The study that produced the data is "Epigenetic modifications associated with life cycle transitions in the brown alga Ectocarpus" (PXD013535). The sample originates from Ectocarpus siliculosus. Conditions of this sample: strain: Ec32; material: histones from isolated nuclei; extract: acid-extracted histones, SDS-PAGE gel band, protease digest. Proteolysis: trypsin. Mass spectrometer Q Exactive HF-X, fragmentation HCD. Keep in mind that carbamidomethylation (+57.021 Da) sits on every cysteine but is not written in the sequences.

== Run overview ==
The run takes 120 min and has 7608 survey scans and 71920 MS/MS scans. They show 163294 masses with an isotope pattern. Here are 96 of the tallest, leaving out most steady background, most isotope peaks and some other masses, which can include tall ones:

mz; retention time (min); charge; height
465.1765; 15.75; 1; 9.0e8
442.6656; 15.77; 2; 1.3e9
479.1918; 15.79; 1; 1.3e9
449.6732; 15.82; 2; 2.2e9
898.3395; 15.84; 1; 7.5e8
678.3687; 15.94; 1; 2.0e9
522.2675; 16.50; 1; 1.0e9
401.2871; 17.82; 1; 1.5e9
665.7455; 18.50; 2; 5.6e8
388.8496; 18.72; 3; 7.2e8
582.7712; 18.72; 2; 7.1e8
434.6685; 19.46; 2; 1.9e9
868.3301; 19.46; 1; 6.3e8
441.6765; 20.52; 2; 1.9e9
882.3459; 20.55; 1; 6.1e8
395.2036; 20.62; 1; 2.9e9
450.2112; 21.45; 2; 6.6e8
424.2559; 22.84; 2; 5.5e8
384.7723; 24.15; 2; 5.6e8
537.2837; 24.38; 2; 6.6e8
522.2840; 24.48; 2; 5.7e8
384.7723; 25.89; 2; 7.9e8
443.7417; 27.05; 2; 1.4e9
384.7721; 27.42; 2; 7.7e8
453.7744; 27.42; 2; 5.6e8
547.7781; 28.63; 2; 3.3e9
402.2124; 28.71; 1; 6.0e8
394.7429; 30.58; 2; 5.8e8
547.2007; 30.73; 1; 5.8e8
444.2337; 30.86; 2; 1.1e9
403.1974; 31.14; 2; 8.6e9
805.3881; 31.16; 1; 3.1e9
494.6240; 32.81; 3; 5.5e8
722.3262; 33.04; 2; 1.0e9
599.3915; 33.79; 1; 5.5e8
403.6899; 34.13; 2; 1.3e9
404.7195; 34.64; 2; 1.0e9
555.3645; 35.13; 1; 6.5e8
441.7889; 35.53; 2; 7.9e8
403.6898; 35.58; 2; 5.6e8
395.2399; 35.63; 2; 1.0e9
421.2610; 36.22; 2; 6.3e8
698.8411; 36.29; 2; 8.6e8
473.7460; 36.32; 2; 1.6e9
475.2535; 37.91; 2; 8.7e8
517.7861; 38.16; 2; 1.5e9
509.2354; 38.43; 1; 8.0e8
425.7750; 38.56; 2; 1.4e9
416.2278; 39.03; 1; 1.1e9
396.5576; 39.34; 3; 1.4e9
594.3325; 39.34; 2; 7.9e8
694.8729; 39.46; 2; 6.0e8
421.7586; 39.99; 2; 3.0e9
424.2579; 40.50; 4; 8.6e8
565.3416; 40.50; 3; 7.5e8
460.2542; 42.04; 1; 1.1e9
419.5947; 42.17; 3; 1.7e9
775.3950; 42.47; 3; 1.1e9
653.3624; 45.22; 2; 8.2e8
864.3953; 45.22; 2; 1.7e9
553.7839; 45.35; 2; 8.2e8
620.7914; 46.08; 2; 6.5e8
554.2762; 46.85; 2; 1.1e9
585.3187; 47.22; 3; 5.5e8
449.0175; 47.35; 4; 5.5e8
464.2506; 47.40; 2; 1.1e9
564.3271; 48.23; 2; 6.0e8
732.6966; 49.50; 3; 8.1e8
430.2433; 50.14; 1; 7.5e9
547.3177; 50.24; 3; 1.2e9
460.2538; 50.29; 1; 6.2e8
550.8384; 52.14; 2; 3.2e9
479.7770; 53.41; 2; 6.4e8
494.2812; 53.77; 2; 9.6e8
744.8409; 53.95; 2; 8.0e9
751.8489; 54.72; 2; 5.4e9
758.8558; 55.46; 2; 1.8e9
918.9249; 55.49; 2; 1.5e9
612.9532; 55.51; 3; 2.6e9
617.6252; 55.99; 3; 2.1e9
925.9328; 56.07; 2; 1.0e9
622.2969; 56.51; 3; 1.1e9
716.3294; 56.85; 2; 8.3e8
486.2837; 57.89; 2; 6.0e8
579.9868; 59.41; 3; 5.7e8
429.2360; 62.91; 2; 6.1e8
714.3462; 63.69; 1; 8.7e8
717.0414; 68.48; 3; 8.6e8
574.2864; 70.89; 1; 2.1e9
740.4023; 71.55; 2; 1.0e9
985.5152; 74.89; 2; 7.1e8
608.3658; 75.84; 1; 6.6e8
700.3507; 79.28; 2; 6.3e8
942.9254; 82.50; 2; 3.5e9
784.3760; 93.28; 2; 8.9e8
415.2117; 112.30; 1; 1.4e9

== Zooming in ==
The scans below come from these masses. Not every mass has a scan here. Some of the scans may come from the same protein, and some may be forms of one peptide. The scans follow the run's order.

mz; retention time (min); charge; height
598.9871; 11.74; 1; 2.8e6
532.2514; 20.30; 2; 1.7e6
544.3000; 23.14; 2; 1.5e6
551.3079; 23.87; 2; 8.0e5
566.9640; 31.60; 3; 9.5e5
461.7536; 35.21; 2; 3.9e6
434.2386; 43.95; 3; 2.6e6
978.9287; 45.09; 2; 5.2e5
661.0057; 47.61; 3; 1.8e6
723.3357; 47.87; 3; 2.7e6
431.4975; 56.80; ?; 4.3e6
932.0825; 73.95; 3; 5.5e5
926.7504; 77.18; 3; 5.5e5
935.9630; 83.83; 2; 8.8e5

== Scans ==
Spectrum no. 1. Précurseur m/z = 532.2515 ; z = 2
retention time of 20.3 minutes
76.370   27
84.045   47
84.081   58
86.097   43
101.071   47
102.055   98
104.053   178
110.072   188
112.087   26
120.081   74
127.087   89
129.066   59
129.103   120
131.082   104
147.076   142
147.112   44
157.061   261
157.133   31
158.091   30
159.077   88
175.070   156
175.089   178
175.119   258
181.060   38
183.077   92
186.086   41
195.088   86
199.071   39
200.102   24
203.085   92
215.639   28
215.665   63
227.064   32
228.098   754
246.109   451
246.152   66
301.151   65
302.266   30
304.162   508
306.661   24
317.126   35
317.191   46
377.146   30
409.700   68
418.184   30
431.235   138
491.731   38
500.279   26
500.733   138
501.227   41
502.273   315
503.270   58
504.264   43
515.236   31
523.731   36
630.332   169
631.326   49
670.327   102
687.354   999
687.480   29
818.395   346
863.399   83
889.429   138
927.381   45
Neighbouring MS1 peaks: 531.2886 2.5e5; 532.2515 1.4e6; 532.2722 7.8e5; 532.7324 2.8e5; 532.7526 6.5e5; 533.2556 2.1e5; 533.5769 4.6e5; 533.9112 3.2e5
Best match: SSAMGQANAAR, almost certain
Source protein: Thylakoid lumenal protein (Esi_0130_0035, D7FJ97)
Annotation: 687.354 = y7 | 228.098 = b3-H2O | 246.109 = b3 | 818.395 = y8 | 502.273 = y5 | 157.061 = b2-H2O | 175.119 = y1 | 104.053 = imm M | 175.089 = internal AM-CO | 630.332 = y6 | 175.070 = b2 | 147.076 = a2 | 431.235 = y4 | 889.429 = y9 | 131.082 = internal SA-CO | 670.327 = y7-NH3 | 203.085 = internal AM | 159.077 = internal SA | 409.700 = y8(2+) | 246.152 = y2 | 101.071 = imm Q | 84.045 = imm Q-NH3 | 317.191 = y3 | 186.086 = internal GQ | 523.731 = prec-NH3(2+) | 317.126 = internal MGQ | 158.091 = y1-NH3 | 377.146 = b4 | 112.087 = imm R-NH3 | 200.102 = internal QA

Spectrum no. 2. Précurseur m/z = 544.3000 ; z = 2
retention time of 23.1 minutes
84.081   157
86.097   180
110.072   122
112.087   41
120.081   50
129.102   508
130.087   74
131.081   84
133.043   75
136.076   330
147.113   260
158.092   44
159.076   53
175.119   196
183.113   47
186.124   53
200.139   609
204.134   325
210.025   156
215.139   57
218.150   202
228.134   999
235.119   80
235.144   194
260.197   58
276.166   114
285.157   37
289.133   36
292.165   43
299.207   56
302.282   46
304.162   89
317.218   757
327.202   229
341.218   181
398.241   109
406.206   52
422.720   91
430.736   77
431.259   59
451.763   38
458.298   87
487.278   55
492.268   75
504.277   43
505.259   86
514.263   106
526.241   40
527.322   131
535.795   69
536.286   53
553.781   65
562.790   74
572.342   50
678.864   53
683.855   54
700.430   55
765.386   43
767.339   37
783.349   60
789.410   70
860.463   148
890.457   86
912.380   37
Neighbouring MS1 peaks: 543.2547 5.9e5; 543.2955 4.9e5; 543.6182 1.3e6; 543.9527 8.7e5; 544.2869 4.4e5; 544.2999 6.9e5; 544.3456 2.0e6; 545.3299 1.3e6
Best match: NLCKNPTLK, almost certain
Source protein: Thylakoid lumenal protein (Esi_0130_0035, D7FJ97)
Annotation: 228.134 = b2 | 200.139 = a2 | 129.102 = y1-H2O | 147.113 = y1 | 86.097 = imm L/I | 84.081 = imm K-NH3 | 860.463 = y7 | 458.298 = y4 | 430.736 = y7(2+) | 133.043 = imm C(cam) | 130.087 = y1-NH3 | 535.795 = prec-NH3(2+) | 260.197 = y2 | 700.430 = y6 | 487.278 = y8(2+) | 572.342 = y5

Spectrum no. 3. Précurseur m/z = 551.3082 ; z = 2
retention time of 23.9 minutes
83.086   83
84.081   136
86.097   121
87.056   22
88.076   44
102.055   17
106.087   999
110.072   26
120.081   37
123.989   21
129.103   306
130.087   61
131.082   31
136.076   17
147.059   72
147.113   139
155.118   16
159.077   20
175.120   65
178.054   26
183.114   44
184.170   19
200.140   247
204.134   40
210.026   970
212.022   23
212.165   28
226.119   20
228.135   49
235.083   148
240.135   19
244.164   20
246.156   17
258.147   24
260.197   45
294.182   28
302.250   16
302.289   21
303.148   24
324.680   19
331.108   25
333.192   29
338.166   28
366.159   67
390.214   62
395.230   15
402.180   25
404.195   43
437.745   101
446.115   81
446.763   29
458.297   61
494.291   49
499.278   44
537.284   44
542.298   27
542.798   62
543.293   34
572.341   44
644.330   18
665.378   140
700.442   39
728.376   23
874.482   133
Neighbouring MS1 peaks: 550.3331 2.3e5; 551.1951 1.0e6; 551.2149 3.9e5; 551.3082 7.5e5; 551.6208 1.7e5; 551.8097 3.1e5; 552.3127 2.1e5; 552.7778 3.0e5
Compared with scan 2, this peptide measures about 14.02 Da heavier. The peaks in common include that scan's b2, y1, y2, y4 and y5. Moved by the same mass, divided by the ion's charge: that scan's y7 to 874.482, y7(2+) to 437.745, y8(2+) to 494.291.
Best match: NLCK(me)NPTLK, highly likely
Source protein: Thylakoid lumenal protein (Esi_0130_0035, D7FJ97)
Annotation: 129.103 = y1-H2O | 200.140 = a2 | 147.113 = y1 | 84.081 = imm K-NH3 | 874.482 = y7 | 86.097 = imm L/I | 437.745 = y7(2+) | 542.798 = prec-NH3(2+) | 130.087 = y1-NH3 | 458.297 = y4 | 494.291 = y8(2+) | 228.135 = b2 | 260.197 = y2 | 572.341 = y5 | 542.298 = prec-H2O(2+) | 87.056 = a1

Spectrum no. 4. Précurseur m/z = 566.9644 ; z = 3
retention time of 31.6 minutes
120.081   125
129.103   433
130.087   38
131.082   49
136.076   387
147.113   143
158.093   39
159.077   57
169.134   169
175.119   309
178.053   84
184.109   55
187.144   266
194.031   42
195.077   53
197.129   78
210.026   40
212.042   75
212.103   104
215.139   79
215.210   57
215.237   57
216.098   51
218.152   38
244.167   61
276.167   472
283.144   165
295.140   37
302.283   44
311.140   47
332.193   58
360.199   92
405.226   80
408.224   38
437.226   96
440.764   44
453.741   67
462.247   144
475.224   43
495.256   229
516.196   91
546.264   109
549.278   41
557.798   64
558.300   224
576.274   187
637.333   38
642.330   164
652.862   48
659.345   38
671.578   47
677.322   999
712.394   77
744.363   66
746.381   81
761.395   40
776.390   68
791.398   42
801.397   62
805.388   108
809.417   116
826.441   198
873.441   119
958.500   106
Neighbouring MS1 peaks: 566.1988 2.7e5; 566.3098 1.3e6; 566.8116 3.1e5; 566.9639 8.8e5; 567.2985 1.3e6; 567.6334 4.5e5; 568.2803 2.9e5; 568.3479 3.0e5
Best match: NPTLKGTNPVTNADTR, almost certain
Source protein: Thylakoid lumenal protein (Esi_0130_0035, D7FJ97)
Annotation: 677.322 = y6 | 276.167 = y2 | 175.119 = y1 | 187.144 = internal TL-CO | 826.441 = b8 | 576.274 = y5 | 169.134 = internal PV-CO | 462.247 = b9(2+) | 873.441 = y8 | 809.417 = b8-NH3 | 212.103 = b2 | 437.226 = y8(2+) | 215.139 = internal TL | 197.129 = internal PV | 712.394 = b7 | 776.390 = y7 | 453.741 = b9-NH3(2+) | 159.077 = internal GT | 184.109 = a2 | 195.077 = b2-NH3 | 216.098 = internal TN | 131.082 = internal GT-CO | 158.093 = y1-NH3 | 637.333 = y12(2+) | 408.224 = b4-H2O | 295.140 = b3-H2O

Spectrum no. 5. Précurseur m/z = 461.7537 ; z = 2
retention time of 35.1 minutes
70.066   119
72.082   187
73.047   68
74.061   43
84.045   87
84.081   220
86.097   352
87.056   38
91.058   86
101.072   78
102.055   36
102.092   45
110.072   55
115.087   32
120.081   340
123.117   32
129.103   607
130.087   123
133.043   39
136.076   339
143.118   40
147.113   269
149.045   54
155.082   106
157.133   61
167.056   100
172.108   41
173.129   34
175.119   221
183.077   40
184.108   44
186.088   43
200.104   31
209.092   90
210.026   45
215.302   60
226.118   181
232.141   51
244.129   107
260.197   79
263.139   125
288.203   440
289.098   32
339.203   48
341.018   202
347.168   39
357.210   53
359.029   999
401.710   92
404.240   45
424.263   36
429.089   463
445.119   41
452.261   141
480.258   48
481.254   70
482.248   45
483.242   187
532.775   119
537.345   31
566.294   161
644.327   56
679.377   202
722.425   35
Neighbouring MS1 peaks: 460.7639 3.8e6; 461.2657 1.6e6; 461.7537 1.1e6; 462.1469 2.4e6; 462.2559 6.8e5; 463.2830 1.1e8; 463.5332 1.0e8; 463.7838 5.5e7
Best match: DKLYDLR, more likely than not
Source protein: Thylakoid lumenal protein (Esi_0130_0035, D7FJ97), if the peptide is right
Annotation: 288.203 = y2 | 86.097 = imm L/I | 136.076 = imm Y | 175.119 = y1 | 84.081 = imm K-NH3 | 679.377 = y5 | 226.118 = b2-H2O | 566.294 = y4 | 244.129 = b2 | 357.210 = b3 | 339.203 = b3-H2O | 404.240 = y6(2+)

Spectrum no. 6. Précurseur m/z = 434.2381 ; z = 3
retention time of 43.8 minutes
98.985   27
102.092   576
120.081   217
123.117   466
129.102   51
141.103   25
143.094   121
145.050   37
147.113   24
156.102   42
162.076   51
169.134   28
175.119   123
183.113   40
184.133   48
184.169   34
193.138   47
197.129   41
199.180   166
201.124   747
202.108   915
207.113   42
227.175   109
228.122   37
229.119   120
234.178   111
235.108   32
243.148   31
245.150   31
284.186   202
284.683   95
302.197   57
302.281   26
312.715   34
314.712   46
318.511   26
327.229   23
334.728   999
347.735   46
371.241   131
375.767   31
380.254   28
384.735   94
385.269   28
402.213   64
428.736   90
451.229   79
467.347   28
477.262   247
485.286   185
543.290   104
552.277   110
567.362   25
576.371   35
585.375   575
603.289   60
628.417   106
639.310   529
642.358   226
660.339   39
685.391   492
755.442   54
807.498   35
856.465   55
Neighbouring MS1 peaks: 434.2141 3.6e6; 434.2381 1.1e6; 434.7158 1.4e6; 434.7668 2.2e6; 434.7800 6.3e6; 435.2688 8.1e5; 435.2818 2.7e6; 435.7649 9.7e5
Best match: FSLPPVGQGKDR, about even
Source protein: Thylakoid lumenal protein (Esi_0130_0035, D7FJ97), if the peptide is right
Annotation: 477.262 = y9(2+) | 120.081 = imm F | 175.119 = y1 | 428.736 = y8(2+) | 856.465 = y8 | 207.113 = a2 | 660.339 = y6 | 235.108 = b2 | 318.511 = y9(3+)

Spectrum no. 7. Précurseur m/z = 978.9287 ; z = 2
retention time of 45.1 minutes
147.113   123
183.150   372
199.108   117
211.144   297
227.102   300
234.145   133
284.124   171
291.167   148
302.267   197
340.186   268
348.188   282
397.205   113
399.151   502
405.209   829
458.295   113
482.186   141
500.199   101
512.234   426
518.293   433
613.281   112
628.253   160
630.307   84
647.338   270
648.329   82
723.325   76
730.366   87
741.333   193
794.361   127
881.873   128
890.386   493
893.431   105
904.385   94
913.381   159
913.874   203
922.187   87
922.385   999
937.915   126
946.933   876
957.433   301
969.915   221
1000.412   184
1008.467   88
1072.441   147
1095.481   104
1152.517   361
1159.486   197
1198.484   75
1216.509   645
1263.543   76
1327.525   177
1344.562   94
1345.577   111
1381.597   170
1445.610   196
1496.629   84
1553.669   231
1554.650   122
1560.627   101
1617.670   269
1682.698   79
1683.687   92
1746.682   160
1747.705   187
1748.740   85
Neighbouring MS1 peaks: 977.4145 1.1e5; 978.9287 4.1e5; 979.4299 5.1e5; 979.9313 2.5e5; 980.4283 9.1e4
Best match: LPEGDTQGSDYM(ox)ELGGGSK, almost certain
Source protein: peptidylprolyl isomerase (Esi_0176_0065, D8LGT5)
Annotation: 922.385 = y18(2+) | 946.933 = prec-CH4SO(2+) | 405.209 = y5 | 1216.509 = y12 | 399.151 = internal PEGD | 890.386 = y18-CH4SO(2+) | 518.293 = y6 | 512.234 = b5 | 183.150 = a2 | 1152.517 = y12-CH4SO | 957.433 = y9 | 227.102 = internal PE | 211.144 = b2 | 348.188 = y4 | 647.338 = y7 | 1617.670 = y16 | 340.186 = b3 | 1553.669 = y16-CH4SO | 969.915 = prec-H2O(2+) | 913.874 = y18-NH3(2+) | 1159.486 = y11 | 1445.610 = y14 | 741.333 = b7 | 1000.412 = b10 | 1327.525 = y13-NH3 | 284.124 = internal PEG | 628.253 = internal PEGDTQ | 1746.682 = y17 | 913.381 = y18-H2O(2+) | 291.167 = y3 | 1072.441 = y10 | 234.145 = y2 | 794.361 = y8 | 147.113 = y1 | 199.108 = internal PE-CO | 397.205 = b4 | 613.281 = b6 | 893.431 = y9-CH4SO | 500.199 = internal PEGDT | 1560.627 = y15 | 1344.562 = y13 | 1008.467 = y10-CH4SO | 630.307 = y7-NH3 | 723.325 = y14(2+) | 1198.484 = y12-H2O

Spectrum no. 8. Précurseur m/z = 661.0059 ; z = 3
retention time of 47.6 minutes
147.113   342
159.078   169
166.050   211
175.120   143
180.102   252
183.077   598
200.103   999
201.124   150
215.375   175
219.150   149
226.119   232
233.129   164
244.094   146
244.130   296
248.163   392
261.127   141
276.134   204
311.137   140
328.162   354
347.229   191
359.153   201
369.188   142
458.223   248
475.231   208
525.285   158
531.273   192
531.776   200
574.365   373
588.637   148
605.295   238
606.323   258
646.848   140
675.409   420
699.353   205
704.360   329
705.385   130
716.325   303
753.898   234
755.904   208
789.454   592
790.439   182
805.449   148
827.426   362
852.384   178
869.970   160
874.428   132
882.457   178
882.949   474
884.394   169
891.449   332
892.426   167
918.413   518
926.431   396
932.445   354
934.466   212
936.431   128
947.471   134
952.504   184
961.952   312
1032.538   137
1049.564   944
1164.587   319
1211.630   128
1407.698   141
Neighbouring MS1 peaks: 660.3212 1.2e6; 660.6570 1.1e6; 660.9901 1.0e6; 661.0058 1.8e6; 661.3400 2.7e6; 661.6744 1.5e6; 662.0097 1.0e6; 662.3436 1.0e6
Best match: AQQFVDKDPYNTGGLVTK, almost certain
Source protein: YCII-related domain-containing protein (Esi_0131_0069, D8LEJ2)
Annotation: 200.103 = b2 | 1049.564 = y10 | 183.077 = b2-NH3 | 789.454 = y8 | 882.949 = y16-NH3(2+) | 675.409 = y7 | 248.163 = y2 | 574.365 = y6 | 827.426 = y15(2+) | 328.162 = b3 | 932.445 = b8 | 147.113 = y1 | 891.449 = y16(2+) | 704.360 = y13(2+) | 1164.587 = y11 | 244.130 = internal DK | 458.223 = b8-NH3(2+) | 753.898 = y14(2+) | 475.231 = b4 | 276.134 = internal QF | 347.229 = y3 | 952.504 = y9 | 882.457 = y16-H2O(2+) | 159.078 = internal TG | 525.285 = y10(2+) | 201.124 = internal VT | 1407.698 = y13 | 646.848 = y12(2+) | 311.137 = b3-NH3 | 1032.538 = y10-NH3

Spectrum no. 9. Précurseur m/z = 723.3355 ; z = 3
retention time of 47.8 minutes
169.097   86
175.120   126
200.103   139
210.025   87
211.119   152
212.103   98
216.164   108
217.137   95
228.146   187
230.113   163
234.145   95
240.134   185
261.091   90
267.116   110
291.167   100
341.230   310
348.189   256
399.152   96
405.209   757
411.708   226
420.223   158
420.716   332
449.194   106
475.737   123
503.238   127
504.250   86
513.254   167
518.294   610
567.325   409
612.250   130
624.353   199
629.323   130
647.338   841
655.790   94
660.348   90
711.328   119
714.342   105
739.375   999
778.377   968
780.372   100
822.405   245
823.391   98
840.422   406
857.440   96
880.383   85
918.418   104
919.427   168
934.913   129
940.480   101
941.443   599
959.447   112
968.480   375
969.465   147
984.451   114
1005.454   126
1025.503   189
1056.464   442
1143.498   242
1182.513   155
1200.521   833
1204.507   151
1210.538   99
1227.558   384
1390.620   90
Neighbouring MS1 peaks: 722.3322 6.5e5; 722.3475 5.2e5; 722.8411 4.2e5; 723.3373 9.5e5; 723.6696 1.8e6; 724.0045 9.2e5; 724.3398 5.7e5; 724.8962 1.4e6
Compared with scan 7, the neutral mass is about 211.14 Da heavier. Shared peaks include that scan's y2, y3, y4, y5, y6 and y7.
Best match: ARLPEGDTQGSDYMELGGGSK, almost certain
Source protein: peptidylprolyl isomerase (Esi_0176_0065, D8LGT5)
Annotation: 739.375 = b7 | 778.377 = y8 | 647.338 = y7 | 1200.521 = y12 | 405.209 = y5 | 518.294 = y6 | 941.443 = y9 | 1056.464 = y10 | 567.325 = b5 | 840.422 = b8 | 1227.558 = b12 | 968.480 = b9 | 420.716 = b8(2+) | 341.230 = b3 | 348.189 = y4 | 822.405 = b8-H2O | 1143.498 = y11 | 411.708 = b8-H2O(2+) | 624.353 = b6 | 1025.503 = b10 | 228.146 = b2 | 513.254 = b10(2+) | 230.113 = internal TQ | 1182.513 = y12-H2O | 211.119 = b2-NH3 | 629.323 = y7-H2O | 475.737 = b9-H2O(2+) | 940.480 = a9 | 291.167 = y3 | 1210.538 = b12-NH3 | 212.103 = internal TQ-H2O | 823.391 = b8-NH3 | 399.152 = internal PEGD | 234.145 = y2 | 655.790 = y13-H2O(2+) | 261.091 = internal ME | 1390.620 = b13 | 504.250 = b10-H2O(2+)

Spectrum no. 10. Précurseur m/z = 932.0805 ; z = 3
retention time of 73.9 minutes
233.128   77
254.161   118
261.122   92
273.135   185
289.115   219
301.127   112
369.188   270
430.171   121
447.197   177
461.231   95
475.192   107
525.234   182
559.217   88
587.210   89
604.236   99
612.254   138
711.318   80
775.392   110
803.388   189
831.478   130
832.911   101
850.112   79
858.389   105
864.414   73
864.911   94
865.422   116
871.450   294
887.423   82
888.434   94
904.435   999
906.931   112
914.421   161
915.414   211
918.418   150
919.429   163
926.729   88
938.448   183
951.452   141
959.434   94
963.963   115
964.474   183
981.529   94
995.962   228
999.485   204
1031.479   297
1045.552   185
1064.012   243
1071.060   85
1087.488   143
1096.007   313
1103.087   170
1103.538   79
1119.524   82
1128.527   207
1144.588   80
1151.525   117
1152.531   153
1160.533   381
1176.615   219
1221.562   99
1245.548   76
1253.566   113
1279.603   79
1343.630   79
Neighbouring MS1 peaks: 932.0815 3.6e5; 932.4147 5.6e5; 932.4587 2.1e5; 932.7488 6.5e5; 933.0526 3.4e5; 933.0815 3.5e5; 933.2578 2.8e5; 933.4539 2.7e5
Best match: SSNWEEADFTNAVVDRVSFDGSSM(ox)K, highly likely
Source protein: Thylakoid lumenal protein (Esi_0130_0035, D7FJ97)
Annotation: 1160.533 = y21(2+) | 1096.007 = y20(2+) | 1031.479 = y19(2+) | 995.962 = y18(2+) | 289.115 = b3 | 1128.527 = y21-CH4SO(2+) | 999.485 = y19-CH4SO(2+) | 938.448 = y17(2+) | 525.234 = y5 | 447.197 = a4 | 1087.488 = y20-NH3(2+) | 430.171 = internal NWE | 1151.525 = y21-H2O(2+) | 963.963 = y18-CH4SO(2+) | 1253.566 = y22(2+) | 475.192 = b4 | 832.911 = y16-CH4SO(2+) | 604.236 = b5 | 1221.562 = y22-CH4SO(2+) | 864.911 = y16(2+) | 261.122 = a3 | 587.210 = b5-NH3 | 559.217 = internal NWEE | 1343.630 = y12

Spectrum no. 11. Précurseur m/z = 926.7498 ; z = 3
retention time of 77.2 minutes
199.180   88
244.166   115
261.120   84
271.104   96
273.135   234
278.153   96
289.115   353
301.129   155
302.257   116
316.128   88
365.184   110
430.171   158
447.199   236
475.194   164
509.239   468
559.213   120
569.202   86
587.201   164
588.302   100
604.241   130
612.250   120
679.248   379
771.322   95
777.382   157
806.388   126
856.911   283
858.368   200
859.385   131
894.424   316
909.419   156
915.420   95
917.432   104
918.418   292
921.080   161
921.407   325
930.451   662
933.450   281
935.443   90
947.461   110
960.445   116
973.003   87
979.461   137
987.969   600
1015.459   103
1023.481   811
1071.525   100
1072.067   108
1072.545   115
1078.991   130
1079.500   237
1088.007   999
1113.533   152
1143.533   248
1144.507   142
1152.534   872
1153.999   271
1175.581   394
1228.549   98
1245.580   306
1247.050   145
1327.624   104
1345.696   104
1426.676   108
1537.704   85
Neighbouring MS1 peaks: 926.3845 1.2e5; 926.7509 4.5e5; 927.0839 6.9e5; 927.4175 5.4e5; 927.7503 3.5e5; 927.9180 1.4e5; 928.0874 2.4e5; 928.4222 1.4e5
Compared with scan 10, this peptide measures about 15.99 Da lighter. The peaks in common include scan 10's b3, b4 and b5. Shifted by that mass, divided by the ion's charge: that scan's y5 to 509.239, y12 to 1327.624, y16(2+) to 856.911, y17(2+) to 930.451, y18(2+) to 987.969.
Best match: SSNWEEADFTNAVVDRVSFDGSSMK, almost certain
Source protein: Thylakoid lumenal protein (Esi_0130_0035, D7FJ97)
Annotation: 1088.007 = y20(2+) | 1152.534 = y21(2+) | 1023.481 = y19(2+) | 930.451 = y17(2+) | 987.969 = y18(2+) | 509.239 = y5 | 289.115 = b3 | 921.407 = prec-NH3(3+) iso1 | 1245.580 = y22(2+) | 856.911 = y16(2+) | 1143.533 = y21-H2O(2+) | 1079.500 = y20-NH3(2+) | 447.199 = a4 | 273.135 = internal NW-CO | 858.368 = y8 | 475.194 = b4 | 587.201 = b5-NH3 | 921.080 = prec-NH3(3+) | 430.171 = internal NWE | 301.129 = internal NW | 1113.533 = y10 | 979.461 = y18-NH3(2+) | 604.241 = b5 | 1078.991 = y20-H2O(2+) | 806.388 = y15(2+) | 559.213 = internal NWEE | 365.184 = y3 | 1426.676 = y13 | 1327.624 = y12 | 1228.549 = y11 | 278.153 = y2 | 271.104 = b3-H2O | 771.322 = y7 | 316.128 = internal WE | 261.120 = a3

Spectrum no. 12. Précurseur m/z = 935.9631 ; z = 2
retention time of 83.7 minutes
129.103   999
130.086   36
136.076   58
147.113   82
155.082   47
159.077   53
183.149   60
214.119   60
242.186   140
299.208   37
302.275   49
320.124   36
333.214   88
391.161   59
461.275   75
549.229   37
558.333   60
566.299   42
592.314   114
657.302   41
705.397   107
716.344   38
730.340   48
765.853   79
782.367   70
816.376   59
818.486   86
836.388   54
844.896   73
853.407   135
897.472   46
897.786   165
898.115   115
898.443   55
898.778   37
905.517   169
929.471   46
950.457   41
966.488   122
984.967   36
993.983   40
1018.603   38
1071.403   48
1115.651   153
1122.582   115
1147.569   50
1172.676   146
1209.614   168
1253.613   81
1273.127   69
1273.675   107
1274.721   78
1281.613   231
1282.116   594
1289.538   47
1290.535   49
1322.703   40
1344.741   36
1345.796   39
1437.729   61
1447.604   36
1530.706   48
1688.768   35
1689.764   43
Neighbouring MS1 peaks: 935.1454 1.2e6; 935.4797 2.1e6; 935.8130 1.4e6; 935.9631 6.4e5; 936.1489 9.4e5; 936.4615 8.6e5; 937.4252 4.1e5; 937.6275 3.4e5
Best match: SAAGFDLSGVIASEANFSK, almost certain
Source protein: Thylakoid lumenal protein (Esi_0130_0035, D7FJ97)
Annotation: 129.103 = y1-H2O | 1209.614 = y12 | 853.407 = y8 | 966.488 = y9 | 1122.582 = y11 | 147.113 = y1 | 782.367 = y7 | 1437.729 = y14 | 836.388 = y8-NH3 | 159.077 = b2 | 566.299 = y5 | 1322.703 = y13 | 549.229 = b6 | 130.086 = y1-NH3

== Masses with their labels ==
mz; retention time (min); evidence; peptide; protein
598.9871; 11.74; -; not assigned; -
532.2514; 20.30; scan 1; SSAMGQANAAR; Thylakoid lumenal protein (D7FJ97)
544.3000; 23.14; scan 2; NLCKNPTLK; Thylakoid lumenal protein (D7FJ97)
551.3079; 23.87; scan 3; NLCK(me)NPTLK; Thylakoid lumenal protein (D7FJ97)
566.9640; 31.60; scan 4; NPTLKGTNPVTNADTR; Thylakoid lumenal protein (D7FJ97)
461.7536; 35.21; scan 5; DKLYDLR (uncertain); Thylakoid lumenal protein (D7FJ97), if the peptide is right
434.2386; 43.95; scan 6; FSLPPVGQGKDR (uncertain); Thylakoid lumenal protein (D7FJ97), if the peptide is right
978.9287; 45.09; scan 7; LPEGDTQGSDYM(ox)ELGGGSK; peptidylprolyl isomerase (D8LGT5)
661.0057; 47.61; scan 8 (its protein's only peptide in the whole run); AQQFVDKDPYNTGGLVTK; YCII-related domain-containing protein (D8LEJ2) (rests on one peptide)
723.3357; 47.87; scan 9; ARLPEGDTQGSDYMELGGGSK; peptidylprolyl isomerase (D8LGT5)
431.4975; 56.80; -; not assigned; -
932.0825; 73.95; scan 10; SSNWEEADFTNAVVDRVSFDGSSM(ox)K; Thylakoid lumenal protein (D7FJ97)
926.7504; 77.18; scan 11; SSNWEEADFTNAVVDRVSFDGSSMK; Thylakoid lumenal protein (D7FJ97)
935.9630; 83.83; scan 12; SAAGFDLSGVIASEANFSK; Thylakoid lumenal protein (D7FJ97)

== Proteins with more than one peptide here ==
- Scans 1, 2, 3, 4, 10, 11 and 12: 5 peptides of Thylakoid lumenal protein (Esi_0130_0035, D7FJ97). These scans cover residues 54-64, 79-97, 112-136 and 172-191 of its 199 residues. Scans 5 and 6 may belong here too.
- Scans 7 and 9: 2 peptides of peptidylprolyl isomerase (Esi_0176_0065, D8LGT5). These scans cover residues 97-117 of its 283 residues.